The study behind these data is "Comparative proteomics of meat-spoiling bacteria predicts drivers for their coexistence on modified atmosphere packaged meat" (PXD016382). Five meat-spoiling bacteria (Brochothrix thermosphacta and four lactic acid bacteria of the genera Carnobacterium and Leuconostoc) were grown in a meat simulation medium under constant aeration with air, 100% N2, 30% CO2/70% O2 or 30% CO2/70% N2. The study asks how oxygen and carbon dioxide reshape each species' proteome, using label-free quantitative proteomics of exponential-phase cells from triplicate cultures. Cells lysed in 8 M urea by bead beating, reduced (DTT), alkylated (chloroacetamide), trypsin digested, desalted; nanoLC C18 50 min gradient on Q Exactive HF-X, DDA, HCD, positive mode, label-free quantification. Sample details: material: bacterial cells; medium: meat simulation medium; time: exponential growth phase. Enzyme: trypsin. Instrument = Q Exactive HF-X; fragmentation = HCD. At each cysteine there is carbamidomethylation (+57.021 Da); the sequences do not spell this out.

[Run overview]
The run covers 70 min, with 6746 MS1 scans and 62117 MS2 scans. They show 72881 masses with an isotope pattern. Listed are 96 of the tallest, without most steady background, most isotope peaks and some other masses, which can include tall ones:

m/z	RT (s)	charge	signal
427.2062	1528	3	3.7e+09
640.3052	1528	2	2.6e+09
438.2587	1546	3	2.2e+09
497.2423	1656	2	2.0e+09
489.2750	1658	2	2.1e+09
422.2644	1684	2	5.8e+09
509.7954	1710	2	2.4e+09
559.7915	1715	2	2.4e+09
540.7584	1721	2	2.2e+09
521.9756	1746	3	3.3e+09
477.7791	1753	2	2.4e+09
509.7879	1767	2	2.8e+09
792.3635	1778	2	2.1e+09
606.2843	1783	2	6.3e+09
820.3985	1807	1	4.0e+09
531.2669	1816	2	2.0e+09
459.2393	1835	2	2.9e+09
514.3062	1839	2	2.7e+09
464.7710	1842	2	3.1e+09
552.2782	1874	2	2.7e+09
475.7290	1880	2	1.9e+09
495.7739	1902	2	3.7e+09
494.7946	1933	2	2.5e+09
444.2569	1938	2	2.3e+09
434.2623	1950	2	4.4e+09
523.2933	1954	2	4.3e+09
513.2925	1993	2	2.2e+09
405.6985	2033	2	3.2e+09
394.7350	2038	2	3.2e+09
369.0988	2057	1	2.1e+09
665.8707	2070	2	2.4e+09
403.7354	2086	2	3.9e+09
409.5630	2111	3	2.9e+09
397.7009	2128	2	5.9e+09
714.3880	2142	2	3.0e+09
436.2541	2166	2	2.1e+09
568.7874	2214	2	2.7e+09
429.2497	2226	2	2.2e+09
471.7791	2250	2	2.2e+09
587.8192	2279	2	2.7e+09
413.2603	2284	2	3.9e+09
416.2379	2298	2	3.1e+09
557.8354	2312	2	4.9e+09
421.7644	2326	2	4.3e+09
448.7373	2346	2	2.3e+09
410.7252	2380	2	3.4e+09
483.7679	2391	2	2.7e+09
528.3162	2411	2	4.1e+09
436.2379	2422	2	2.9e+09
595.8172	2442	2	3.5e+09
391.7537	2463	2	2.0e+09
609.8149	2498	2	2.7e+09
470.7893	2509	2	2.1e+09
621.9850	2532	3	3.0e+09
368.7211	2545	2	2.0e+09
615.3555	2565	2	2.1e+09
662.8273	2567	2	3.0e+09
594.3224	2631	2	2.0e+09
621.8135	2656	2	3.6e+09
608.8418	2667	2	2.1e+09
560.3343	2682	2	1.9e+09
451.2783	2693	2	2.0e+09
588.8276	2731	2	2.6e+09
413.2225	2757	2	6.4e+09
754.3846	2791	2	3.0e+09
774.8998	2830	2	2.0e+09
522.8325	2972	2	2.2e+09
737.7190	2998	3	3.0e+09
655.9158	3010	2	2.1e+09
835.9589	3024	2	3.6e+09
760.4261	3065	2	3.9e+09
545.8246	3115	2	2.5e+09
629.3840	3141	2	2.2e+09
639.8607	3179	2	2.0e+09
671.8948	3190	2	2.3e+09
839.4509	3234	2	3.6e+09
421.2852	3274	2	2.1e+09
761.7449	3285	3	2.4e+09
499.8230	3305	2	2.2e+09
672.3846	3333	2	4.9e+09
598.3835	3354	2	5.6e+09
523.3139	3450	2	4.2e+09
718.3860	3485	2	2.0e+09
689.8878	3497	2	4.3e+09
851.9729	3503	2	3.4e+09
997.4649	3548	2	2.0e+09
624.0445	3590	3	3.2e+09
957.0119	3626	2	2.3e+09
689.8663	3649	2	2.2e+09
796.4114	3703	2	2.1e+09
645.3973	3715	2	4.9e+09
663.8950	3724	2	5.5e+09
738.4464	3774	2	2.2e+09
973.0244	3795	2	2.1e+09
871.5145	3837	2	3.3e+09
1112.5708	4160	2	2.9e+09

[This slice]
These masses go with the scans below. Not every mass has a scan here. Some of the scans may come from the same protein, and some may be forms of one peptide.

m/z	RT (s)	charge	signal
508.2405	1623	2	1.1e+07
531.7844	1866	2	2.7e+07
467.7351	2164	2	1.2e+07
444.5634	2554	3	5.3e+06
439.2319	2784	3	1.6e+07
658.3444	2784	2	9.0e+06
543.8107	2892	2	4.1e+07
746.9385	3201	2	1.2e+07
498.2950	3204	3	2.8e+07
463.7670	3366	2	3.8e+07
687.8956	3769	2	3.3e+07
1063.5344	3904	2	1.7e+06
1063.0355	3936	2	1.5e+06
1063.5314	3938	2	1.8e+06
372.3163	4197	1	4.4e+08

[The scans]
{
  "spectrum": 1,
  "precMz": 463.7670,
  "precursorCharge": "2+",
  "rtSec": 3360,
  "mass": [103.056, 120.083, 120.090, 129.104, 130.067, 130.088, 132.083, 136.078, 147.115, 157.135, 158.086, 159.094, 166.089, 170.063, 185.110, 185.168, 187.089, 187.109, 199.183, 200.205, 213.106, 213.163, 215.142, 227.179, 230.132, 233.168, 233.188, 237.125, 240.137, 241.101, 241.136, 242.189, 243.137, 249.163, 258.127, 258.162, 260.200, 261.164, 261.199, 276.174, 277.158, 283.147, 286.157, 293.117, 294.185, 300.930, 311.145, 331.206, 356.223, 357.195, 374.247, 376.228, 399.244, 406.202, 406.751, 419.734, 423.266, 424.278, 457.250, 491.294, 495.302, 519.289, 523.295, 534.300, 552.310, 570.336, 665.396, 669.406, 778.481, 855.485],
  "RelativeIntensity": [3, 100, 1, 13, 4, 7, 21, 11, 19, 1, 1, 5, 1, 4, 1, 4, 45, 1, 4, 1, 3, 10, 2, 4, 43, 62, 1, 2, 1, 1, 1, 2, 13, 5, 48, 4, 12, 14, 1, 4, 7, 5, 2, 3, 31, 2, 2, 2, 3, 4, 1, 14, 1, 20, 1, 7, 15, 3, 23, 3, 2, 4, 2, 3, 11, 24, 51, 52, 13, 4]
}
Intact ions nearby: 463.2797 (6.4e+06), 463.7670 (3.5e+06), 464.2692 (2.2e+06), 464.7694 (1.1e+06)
Best candidate: AWVLYFK
Estimated confidence: very strong
From: Ribosome biogenesis GTPase A (ylqF, A0A2R8A0Z3)
Assignments: 147.115 y1 | 294.185 y2 | 457.250 y3 | 570.336 y4 | 669.406 y5 | 855.485 y6 | 258.127 b2 | 357.195 b3 | 129.104 y1-H2O | 130.088 y1-NH3 | 276.174 y2-H2O | 277.158 y2-NH3 | 419.734 y6-NH3++ | 230.132 a2 | 185.168 int(VL-CO) | 213.163 int(VL) | 258.162 int(WV-CO) | 283.147 int(YF-CO) | 286.157 int(WV) | 311.145 int(YF) | 376.228 int(VLY) | 399.244 int(WVL) | 523.295 int(VLYF) | 120.083 imm F | 136.078 imm Y | 159.094 imm W
Another precursor seems to contribute: FLLEYLK (2+, m/z 463.28): 260.200 y2 | 261.164 b2 | 374.247 b3 | 423.266 y3 | 552.310 y4 | 665.396 y5 | 778.481 y6

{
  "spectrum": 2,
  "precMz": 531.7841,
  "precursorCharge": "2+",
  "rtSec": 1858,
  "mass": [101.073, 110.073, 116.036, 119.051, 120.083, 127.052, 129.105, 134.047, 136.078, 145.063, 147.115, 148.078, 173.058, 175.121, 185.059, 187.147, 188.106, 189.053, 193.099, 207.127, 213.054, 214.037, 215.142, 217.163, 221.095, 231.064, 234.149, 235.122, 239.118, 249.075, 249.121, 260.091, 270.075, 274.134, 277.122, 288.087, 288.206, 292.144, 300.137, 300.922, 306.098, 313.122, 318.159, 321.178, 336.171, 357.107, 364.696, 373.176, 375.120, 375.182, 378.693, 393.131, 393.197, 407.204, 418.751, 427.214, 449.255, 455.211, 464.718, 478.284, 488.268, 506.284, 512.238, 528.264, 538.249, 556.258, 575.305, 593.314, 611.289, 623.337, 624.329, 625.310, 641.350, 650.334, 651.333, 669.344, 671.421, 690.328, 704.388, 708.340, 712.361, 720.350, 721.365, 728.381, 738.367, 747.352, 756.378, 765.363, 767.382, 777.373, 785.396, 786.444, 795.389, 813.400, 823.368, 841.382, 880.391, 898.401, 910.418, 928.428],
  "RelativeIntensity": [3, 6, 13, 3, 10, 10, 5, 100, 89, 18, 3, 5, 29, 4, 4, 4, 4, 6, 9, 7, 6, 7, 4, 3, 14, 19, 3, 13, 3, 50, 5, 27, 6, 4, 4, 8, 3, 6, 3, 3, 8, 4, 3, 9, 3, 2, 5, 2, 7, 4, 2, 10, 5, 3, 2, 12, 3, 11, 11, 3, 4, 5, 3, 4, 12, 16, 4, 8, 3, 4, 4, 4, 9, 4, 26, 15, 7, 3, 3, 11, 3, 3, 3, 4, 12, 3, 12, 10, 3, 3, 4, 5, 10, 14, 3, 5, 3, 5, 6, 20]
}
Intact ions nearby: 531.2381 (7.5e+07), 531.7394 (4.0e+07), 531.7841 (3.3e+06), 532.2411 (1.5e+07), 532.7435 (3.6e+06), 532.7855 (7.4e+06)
Best candidate: FEDPEIGKK
Estimated confidence: moderate
From: Ribosome biogenesis GTPase A (ylqF, A0A2R8A0Z3), if the peptide is right
Assignments: 147.115 y1 | 671.421 y6 | 786.444 y7 | 277.122 b2 | 249.121 a2 | 120.083 imm F

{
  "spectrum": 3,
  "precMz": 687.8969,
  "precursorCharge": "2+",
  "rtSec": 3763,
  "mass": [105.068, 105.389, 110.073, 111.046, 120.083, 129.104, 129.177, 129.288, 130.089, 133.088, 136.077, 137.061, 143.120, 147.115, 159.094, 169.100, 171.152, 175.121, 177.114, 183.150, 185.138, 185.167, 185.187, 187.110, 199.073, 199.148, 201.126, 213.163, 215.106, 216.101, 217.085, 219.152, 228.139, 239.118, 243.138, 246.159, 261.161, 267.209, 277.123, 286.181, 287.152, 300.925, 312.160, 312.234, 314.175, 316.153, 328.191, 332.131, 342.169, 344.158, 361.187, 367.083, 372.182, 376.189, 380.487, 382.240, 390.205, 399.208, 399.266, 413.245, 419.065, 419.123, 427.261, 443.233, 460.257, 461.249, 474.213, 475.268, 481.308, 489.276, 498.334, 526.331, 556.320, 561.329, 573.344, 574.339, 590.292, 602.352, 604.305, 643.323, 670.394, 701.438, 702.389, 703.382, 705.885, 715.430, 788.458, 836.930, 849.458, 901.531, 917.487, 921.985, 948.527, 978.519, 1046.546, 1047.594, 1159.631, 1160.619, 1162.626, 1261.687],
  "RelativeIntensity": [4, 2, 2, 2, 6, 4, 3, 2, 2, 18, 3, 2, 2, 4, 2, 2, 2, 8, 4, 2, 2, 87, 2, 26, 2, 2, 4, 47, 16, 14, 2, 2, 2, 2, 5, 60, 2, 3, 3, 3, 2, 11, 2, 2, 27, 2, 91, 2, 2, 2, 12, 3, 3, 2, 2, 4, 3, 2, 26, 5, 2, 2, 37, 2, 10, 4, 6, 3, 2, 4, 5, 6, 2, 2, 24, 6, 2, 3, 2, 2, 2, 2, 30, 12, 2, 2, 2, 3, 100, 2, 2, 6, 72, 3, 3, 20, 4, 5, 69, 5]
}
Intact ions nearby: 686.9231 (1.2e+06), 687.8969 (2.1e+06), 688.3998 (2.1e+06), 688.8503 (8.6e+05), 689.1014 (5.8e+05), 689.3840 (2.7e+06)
Best candidate: LVDVVFELVDAR
Estimated confidence: very strong
From: Ribosome biogenesis GTPase A (ylqF, A0A2R8A0Z3)
Assignments: 175.121 y1 | 246.159 y2 | 361.187 y3 | 460.257 y4 | 573.344 y5 | 702.389 y6 | 849.458 y7 | 948.527 y8 | 1047.594 y9 | 1162.626 y10 | 1261.687 y11 | 213.163 b2 | 328.191 b3 | 427.261 b4 | 526.331 b5 | 344.158 y3-NH3 | 443.233 y4-NH3 | 556.320 y5-NH3 | 185.167 a2 | 399.266 a4 | 498.334 a5 | 171.152 int(VV-CO) | 187.110 int(VD-CO) | 199.148 int(VV) | 215.106 int(VD) | 243.138 int(EL) | 277.123 int(FE) | 314.175 int(VDV) | 376.189 int(VFE) | 390.205 int(FEL) | 413.245 int(VDVV) | 461.249 int(DVVF) | 489.276 int(VFEL) | 120.083 imm F

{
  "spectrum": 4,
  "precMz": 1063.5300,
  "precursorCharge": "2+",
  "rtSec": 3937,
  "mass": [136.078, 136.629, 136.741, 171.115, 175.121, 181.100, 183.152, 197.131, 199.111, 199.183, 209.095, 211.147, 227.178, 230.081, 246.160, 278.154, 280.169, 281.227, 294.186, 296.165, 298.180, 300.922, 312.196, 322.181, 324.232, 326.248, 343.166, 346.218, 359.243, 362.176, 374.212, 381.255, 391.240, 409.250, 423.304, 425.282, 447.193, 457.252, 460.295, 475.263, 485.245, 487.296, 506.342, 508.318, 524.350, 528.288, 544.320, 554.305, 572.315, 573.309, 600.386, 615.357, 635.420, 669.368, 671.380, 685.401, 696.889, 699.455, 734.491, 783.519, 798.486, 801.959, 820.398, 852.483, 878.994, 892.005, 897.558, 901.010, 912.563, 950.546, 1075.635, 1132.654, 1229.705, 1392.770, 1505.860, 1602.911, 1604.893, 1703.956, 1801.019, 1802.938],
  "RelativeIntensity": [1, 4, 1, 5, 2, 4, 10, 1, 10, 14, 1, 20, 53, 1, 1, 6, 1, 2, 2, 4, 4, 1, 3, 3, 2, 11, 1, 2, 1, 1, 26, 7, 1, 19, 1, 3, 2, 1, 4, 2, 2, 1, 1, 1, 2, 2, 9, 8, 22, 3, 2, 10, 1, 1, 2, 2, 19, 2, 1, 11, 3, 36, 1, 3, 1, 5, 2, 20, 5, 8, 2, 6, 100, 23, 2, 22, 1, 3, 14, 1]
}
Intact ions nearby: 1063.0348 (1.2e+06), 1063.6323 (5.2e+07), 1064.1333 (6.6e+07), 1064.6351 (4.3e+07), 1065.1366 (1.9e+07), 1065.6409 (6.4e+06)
Best candidate: no confident match

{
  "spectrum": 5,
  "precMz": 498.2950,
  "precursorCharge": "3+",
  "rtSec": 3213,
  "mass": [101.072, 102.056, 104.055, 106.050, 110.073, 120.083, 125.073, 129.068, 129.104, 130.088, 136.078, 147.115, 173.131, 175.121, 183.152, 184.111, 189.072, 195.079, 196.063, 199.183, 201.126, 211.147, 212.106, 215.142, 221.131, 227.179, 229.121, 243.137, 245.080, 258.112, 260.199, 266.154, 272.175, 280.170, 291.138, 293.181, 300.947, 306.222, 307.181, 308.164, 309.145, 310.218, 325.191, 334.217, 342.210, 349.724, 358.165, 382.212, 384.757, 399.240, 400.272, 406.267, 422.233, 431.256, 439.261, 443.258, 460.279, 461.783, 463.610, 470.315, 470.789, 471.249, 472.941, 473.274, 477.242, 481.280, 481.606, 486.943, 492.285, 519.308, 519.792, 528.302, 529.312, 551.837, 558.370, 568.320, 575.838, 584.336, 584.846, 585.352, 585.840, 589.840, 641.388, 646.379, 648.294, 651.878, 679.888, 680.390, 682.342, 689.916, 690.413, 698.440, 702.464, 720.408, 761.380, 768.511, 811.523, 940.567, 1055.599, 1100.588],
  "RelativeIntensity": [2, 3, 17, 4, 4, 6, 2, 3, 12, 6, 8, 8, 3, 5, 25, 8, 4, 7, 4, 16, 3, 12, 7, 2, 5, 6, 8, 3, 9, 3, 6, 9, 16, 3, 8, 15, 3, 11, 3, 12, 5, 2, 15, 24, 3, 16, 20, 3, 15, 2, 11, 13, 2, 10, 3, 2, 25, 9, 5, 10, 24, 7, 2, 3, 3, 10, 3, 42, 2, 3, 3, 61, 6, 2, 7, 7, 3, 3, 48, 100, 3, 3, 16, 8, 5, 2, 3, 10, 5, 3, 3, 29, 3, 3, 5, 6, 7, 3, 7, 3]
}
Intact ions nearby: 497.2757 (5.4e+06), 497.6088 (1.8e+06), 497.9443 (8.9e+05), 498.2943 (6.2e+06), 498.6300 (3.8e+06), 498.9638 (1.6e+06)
Best candidate: NPILDELIGQKPR
Estimated confidence: very strong
From: Ribosome biogenesis GTPase A (ylqF, A0A2R8A0Z3)
Assignments: 175.121 y1 | 272.175 y2 | 400.272 y3 | 585.352 y5 | 293.181 y5++ | 698.440 y6 | 349.724 y6++ | 811.523 y7 | 406.267 y7++ | 940.567 y8 | 470.789 y8++ | 1055.599 y9 | 528.302 y9++ | 584.846 y10++ | 641.388 y11++ | 689.916 y12++ | 460.279 y12+++ | 212.106 b2 | 325.191 b3 | 461.783 y8-H2O++ | 519.792 y9-NH3++ | 575.838 y10-H2O++ | 195.079 b2-NH3 | 307.181 b3-H2O | 308.164 b3-NH3 | 184.111 a2 | 183.152 int(PI-CO) | 199.183 int(IL-CO) | 201.126 int(LD-CO) | 211.147 int(PI) | 215.142 int(EL-CO) | 227.179 int(IL) | 229.121 int(LD) | 243.137 int(EL) | 245.080 int(DE) | 358.165 int(LDE) | 439.261 int(PILD) | 471.249 int(ILDE) | 101.072 imm Q | 102.056 imm E | 690.413 y12++ M+1

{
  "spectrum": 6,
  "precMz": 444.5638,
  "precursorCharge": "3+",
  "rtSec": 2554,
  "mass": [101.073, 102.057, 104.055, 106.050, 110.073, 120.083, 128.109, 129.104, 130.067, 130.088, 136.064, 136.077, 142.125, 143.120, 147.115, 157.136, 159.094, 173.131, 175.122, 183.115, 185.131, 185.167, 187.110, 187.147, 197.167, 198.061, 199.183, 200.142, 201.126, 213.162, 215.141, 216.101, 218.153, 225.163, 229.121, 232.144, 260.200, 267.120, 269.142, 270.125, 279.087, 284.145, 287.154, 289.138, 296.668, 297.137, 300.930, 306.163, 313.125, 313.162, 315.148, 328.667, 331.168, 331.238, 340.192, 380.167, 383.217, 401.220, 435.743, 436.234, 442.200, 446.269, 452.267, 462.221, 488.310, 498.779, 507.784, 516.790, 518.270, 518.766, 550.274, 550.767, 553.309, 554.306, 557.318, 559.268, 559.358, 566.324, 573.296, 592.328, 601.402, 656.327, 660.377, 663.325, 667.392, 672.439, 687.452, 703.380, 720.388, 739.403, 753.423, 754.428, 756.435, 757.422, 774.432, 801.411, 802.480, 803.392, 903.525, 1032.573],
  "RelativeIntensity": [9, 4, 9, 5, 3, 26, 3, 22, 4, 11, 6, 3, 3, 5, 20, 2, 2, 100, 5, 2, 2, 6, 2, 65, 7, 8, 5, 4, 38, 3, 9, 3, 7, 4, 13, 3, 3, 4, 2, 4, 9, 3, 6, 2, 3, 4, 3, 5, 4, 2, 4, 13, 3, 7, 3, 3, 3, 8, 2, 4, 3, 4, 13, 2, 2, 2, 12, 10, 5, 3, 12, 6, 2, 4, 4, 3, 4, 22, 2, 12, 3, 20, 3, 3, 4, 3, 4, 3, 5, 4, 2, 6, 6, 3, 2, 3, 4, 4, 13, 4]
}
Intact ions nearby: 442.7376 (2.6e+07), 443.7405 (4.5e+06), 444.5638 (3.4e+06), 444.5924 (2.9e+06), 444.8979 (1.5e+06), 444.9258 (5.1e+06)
Best candidate: TIQWFPGHM[Oxidation]AK
Estimated confidence: very strong
From: Ribosome biogenesis GTPase A (ylqF, A0A2R8A0Z3)
Assignments: 147.115 y1 | 218.153 y2 | 559.268 y5 | 656.327 y6 | 328.667 y6++ | 803.392 y7 | 215.141 b2 | 129.104 y1-H2O | 130.088 y1-NH3 | 200.142 y2-H2O | 201.126 y2-NH3 | 592.328 y6-CH4SO | 296.668 y6-CH4SO++ | 739.403 y7-CH4SO | 550.767 y9-NH3++ | 187.147 a2 | 462.221 int(QWF) | 101.073 imm Q | 104.055 imm M | 110.073 imm H | 120.083 imm F | 159.094 imm W
Another precursor seems to contribute: SLVETDKIDLAK (3+, m/z 444.59): 331.238 y3 | 446.269 y4 | 687.452 y6 | 802.480 y7 | 903.525 y8 | 1032.573 y9

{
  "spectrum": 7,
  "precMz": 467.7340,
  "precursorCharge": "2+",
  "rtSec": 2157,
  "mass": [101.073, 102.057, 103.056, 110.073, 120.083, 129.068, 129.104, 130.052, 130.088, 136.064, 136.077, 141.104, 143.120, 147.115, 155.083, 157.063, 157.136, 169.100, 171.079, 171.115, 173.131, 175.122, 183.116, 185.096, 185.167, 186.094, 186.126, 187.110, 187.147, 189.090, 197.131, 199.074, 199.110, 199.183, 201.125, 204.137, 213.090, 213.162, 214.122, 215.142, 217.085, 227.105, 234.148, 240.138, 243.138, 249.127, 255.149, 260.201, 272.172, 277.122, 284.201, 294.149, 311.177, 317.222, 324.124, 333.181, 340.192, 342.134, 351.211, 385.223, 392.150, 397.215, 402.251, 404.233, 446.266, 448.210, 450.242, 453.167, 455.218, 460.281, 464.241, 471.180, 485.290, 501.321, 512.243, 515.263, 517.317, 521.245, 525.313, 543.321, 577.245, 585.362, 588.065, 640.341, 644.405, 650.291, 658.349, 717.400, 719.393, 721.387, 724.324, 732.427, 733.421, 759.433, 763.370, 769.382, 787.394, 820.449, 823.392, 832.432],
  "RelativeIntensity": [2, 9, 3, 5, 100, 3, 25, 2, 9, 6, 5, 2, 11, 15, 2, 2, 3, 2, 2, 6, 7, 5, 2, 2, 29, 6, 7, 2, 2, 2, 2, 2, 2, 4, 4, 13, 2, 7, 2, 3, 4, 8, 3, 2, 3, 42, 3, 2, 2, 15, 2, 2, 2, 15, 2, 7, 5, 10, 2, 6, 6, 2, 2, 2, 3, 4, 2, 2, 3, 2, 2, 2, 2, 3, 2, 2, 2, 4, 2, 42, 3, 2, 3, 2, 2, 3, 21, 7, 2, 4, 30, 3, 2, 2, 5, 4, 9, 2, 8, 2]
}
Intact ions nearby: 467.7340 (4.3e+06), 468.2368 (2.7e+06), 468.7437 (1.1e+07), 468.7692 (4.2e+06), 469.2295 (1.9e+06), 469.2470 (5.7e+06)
Best candidate: FEDPEIGK
Estimated confidence: very strong
From: Ribosome biogenesis GTPase A (ylqF, A0A2R8A0Z3)
Assignments: 147.115 y1 | 204.137 y2 | 317.222 y3 | 446.266 y4 | 543.321 y5 | 658.349 y6 | 787.394 y7 | 277.122 b2 | 392.150 b3 | 129.104 y1-H2O | 130.088 y1-NH3 | 186.126 y2-H2O | 187.110 y2-NH3 | 525.313 y5-H2O | 640.341 y6-H2O | 769.382 y7-H2O | 249.127 a2 | 143.120 int(IG-CO) | 171.115 int(IG) | 185.096 int(DP-CO) | 199.110 int(PE-CO) | 213.090 int(DP) | 215.142 int(EI-CO) | 227.105 int(PE) | 243.138 int(EI) | 324.124 int(EDP-H2O) | 340.192 int(PEI) | 342.134 int(EDP) | 397.215 int(PEIG) | 455.218 int(DPEI) | 471.180 int(EDPE) | 102.057 imm E | 120.083 imm F

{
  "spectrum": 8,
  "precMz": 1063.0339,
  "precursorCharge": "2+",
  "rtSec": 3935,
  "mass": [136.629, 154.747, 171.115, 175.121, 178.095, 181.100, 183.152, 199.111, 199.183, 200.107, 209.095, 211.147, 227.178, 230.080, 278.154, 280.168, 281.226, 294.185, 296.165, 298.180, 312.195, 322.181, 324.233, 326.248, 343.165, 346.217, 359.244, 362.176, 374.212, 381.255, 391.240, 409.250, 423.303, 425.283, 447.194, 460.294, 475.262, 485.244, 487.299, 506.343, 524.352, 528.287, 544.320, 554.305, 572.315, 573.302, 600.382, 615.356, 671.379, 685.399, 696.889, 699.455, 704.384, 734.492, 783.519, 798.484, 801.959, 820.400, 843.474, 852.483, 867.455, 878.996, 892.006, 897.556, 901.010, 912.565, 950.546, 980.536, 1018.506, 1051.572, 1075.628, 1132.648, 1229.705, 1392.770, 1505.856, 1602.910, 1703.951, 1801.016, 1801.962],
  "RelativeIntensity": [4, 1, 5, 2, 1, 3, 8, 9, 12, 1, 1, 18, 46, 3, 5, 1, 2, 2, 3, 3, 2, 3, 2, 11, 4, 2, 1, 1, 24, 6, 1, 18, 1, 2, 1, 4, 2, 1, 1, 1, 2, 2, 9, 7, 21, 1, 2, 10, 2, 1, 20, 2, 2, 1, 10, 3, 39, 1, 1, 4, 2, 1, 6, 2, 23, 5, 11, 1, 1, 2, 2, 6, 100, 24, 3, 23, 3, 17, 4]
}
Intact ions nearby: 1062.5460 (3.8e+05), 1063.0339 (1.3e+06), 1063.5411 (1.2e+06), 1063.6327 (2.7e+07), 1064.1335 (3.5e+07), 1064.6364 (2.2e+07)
Best candidate: DNLLQM[Oxidation]DDIALYGLDIMR
Estimated confidence: strong
From: Ribosome biogenesis GTPase A (ylqF, A0A2R8A0Z3)
Assignments: 175.121 y1 | 704.384 y6 | 867.455 y7 | 980.536 y8 | 1051.572 y9 | 230.080 b2 | 343.165 b3
Another precursor seems to contribute: ILVPTPIYPGYEPLITLAR (2+, m/z 1063.63): 227.178 b2 | 326.248 b3 | 359.244 y3 | 423.303 b4 | 460.294 y4 | 524.352 b5 | 734.492 b7 | 783.519 y7 | 897.556 b8 | 912.565 y8 | 1075.628 y9 | 1132.648 y10 | 1229.705 y11 | 1392.770 y12 | 1505.856 y13 | 1602.910 y14 | 1703.951 y15 | 1801.016 y16

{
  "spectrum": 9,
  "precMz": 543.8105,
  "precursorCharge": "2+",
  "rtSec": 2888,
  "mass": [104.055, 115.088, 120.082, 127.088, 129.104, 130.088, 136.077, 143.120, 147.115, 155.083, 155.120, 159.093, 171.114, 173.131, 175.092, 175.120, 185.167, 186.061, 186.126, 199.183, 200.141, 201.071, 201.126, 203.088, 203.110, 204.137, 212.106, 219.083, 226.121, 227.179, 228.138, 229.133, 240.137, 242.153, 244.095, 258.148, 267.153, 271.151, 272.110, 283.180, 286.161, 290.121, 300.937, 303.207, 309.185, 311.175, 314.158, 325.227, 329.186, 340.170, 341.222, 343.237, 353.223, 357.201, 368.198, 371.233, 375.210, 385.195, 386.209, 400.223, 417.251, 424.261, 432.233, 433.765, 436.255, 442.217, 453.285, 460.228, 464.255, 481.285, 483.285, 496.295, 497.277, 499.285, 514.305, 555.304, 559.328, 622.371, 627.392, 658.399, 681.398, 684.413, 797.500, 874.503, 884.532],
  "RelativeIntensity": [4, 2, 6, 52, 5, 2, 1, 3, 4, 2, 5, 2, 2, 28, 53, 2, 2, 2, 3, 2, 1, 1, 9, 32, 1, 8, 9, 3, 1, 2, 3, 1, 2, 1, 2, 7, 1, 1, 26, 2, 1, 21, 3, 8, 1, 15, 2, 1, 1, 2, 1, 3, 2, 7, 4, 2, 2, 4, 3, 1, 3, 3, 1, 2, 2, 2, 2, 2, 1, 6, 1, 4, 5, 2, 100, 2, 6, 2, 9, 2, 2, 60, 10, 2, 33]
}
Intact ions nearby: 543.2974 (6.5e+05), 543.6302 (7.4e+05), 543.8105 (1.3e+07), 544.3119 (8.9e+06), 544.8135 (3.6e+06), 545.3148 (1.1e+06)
Best candidate: AMSIGIPNVGK
Estimated confidence: very strong
From: Ribosome biogenesis GTPase A (ylqF, A0A2R8A0Z3)
Assignments: 147.115 y1 | 204.137 y2 | 303.207 y3 | 417.251 y4 | 514.305 y5 | 627.392 y6 | 684.413 y7 | 797.500 y8 | 884.532 y9 | 203.088 b2 | 290.121 b3 | 460.228 b5 | 129.104 y1-H2O | 130.088 y1-NH3 | 186.126 y2-H2O | 400.223 y4-NH3 | 497.277 y5-NH3 | 433.765 y9-H2O++ | 499.285 y10-H2O++ | 272.110 b3-H2O | 385.195 b4-H2O | 442.217 b5-H2O | 555.304 b6-H2O | 175.092 a2 | 432.233 a5 | 143.120 int(IG-CO) | 171.114 int(IG) | 173.131 int(SI-CO) | 201.071 int(MS-H2O) | 201.126 int(SI) | 212.106 int(PN) | 219.083 int(MS) | 240.137 int(SIG-H2O) | 258.148 int(SIG) | 311.175 int(PNV) | 368.198 int(PNVG) | 371.233 int(SIGI) | 424.261 int(IPNV) | 104.055 imm M

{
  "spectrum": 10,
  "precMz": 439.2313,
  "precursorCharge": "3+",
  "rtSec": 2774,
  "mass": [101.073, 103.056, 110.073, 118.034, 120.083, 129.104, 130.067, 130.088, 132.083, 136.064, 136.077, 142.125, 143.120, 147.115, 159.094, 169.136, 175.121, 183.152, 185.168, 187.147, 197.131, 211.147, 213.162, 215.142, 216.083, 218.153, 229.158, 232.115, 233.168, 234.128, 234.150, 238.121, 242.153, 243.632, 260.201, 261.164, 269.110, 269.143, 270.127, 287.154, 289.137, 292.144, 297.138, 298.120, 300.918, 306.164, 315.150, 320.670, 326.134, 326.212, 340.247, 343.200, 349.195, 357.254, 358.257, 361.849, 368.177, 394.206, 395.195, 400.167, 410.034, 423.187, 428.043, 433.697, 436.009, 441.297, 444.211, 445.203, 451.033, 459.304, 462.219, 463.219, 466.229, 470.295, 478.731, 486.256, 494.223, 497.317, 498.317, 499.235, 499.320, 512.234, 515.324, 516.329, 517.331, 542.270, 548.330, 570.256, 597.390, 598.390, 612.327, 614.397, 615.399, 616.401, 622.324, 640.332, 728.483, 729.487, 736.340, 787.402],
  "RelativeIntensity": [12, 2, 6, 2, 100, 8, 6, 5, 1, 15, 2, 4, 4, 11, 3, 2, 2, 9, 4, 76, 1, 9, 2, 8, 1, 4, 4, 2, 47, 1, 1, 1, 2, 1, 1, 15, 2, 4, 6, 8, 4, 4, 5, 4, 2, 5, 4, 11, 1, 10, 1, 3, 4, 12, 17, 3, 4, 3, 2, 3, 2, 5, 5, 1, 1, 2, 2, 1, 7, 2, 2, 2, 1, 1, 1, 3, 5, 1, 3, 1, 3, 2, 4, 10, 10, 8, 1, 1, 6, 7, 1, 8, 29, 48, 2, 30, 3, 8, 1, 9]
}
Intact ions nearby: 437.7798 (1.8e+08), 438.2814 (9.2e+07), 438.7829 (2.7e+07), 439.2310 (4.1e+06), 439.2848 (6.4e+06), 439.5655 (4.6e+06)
Compared with scan 6, this peptide measures about 16.00 Da lighter. The peaks in common include that scan's b2, y1 and y2. Moved by the same mass, divided by the ion's charge: scan 6's y6 to 640.332, y6++ to 320.670, y7 to 787.402.
Best candidate: TIQWFPGHMAK
Estimated confidence: very strong
From: Ribosome biogenesis GTPase A (ylqF, A0A2R8A0Z3)
Assignments: 147.115 y1 | 218.153 y2 | 349.195 y3 | 486.256 y4 | 243.632 y4++ | 640.332 y6 | 320.670 y6++ | 787.402 y7 | 394.206 y7++ | 215.142 b2 | 343.200 b3 | 129.104 y1-H2O | 130.088 y1-NH3 | 478.731 y8-NH3++ | 197.131 b2-H2O | 187.147 a2 | 292.144 int(PGH) | 326.134 int(GHM) | 423.187 int(PGHM) | 462.219 int(QWF) | 494.223 int(PGHMA) | 101.073 imm Q | 110.073 imm H | 120.083 imm F | 159.094 imm W

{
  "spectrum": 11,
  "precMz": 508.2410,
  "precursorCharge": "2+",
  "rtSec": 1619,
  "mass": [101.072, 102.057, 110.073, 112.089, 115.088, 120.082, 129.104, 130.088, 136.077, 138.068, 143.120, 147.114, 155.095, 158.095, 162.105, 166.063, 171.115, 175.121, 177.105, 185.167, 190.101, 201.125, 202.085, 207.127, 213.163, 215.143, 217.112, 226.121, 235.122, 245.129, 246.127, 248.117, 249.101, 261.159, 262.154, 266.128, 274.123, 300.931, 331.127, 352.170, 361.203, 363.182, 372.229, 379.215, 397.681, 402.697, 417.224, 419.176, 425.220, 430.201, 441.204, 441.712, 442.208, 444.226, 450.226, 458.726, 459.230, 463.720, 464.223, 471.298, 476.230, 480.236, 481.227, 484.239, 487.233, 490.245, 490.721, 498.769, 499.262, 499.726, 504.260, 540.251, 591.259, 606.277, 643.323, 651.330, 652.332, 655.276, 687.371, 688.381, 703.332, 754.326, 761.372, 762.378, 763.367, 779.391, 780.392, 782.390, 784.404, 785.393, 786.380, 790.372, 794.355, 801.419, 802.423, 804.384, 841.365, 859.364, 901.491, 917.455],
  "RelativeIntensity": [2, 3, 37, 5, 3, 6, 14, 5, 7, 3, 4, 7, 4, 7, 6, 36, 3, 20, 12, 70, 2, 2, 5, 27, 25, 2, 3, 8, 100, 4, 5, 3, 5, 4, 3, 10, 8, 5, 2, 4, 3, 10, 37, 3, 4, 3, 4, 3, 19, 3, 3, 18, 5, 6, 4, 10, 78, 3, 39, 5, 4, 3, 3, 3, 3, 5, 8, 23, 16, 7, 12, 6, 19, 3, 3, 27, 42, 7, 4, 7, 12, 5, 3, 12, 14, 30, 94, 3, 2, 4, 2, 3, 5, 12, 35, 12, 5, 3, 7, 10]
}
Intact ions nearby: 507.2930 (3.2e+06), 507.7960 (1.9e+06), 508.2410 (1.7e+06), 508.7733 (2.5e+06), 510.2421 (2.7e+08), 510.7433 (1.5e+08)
Best candidate: GFRDDYSR
Estimated confidence: strong
From: Ribosome biogenesis GTPase A (ylqF, A0A2R8A0Z3)
Assignments: 175.121 y1 | 262.154 y2 | 425.220 y3 | 540.251 y4 | 655.276 y5 | 361.203 b3 | 476.230 b4 | 591.259 b5 | 754.326 b6 | 841.365 b7 | 158.095 y1-NH3 | 245.129 y2-NH3 | 794.355 y6-NH3 | 397.681 y6-NH3++ | 177.105 a2 | 499.726 p-NH3++ | 112.089 imm R-NH3 | 120.082 imm F | 136.077 imm Y

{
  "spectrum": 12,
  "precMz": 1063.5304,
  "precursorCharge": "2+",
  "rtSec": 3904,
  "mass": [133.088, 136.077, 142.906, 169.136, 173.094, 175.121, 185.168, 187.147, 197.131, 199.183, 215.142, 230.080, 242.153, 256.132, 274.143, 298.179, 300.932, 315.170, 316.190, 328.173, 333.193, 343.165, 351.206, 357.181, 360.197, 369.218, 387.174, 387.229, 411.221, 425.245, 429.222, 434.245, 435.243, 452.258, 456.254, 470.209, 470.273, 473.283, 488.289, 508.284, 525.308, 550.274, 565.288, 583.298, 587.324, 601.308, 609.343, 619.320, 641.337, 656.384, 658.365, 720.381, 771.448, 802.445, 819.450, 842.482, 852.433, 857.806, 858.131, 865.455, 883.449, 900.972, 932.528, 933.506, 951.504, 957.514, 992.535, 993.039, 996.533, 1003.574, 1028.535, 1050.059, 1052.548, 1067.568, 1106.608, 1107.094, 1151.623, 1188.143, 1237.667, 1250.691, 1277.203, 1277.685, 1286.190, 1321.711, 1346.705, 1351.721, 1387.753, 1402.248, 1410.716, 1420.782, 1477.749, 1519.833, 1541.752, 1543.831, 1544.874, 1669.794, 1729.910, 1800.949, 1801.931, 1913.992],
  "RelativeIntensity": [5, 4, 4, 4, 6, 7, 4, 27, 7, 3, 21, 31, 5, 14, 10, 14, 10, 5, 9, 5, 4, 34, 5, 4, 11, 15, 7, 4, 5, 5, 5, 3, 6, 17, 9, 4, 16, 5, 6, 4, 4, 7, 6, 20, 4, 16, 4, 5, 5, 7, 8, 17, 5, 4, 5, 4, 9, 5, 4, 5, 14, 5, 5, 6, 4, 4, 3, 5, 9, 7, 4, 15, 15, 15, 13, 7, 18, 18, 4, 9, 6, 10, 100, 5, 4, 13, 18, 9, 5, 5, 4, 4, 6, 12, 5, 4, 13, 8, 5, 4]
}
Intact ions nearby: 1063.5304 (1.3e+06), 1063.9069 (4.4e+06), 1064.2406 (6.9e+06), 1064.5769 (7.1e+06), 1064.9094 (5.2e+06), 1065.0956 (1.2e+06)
Best candidate: DNLLQMDDIALYGLDIM[Oxidation]R selected as M+1
Estimated confidence: strong
Competing matches: DNLLQ[Deamidated]MDDIALYGLDIM[Oxidation]R - very weak
From: Ribosome biogenesis GTPase A (ylqF, A0A2R8A0Z3)
Assignments, assuming the first: 175.121 y1 | 435.243 y3 | 550.274 y4 | 720.381 y6 | 883.449 y7 | 996.533 y8 | 1067.568 y9 | 1410.716 y12 | 1541.752 y13 | 1669.794 y14 | 230.080 b2 | 343.165 b3 | 456.254 b4 | 656.384 y6-CH4SO | 819.450 y7-CH4SO | 932.528 y8-CH4SO | 1003.574 y9-CH4SO | 1277.685 y11-H2O | 1477.749 y13-CH4SO | 315.170 a3 | 136.077 imm Y

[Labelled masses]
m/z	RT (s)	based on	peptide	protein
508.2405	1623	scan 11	GFRDDYSR	ylqF
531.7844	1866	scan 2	FEDPEIGKK (uncertain)	ylqF, if the peptide is right
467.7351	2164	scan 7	FEDPEIGK	ylqF
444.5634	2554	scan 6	TIQWFPGHM[Oxidation]AK	ylqF
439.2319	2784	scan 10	TIQWFPGHMAK	ylqF
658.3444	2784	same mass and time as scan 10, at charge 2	TIQWFPGHMAK	ylqF
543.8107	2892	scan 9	AMSIGIPNVGK	ylqF
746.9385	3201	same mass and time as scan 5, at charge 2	NPILDELIGQKPR	ylqF
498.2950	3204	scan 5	NPILDELIGQKPR	ylqF
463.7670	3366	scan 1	AWVLYFK	ylqF
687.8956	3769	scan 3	LVDVVFELVDAR	ylqF
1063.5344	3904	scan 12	DNLLQMDDIALYGLDIM[Oxidation]R selected as M+1	ylqF
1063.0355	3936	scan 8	DNLLQM[Oxidation]DDIALYGLDIMR	ylqF
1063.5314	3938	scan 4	no label	-
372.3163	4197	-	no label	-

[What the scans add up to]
- Scans 1, 3, 5, 6, 7, 8, 9, 10, 11 and 12: 8 peptides of Ribosome biogenesis GTPase A (ylqF, A0A2R8A0Z3). These scans cover residues 2-12, 23-34, 41-53, 70-76, 123-133, 180-187, 197-214 and 248-255 of its 287 residues. Scan 2 may belong here too.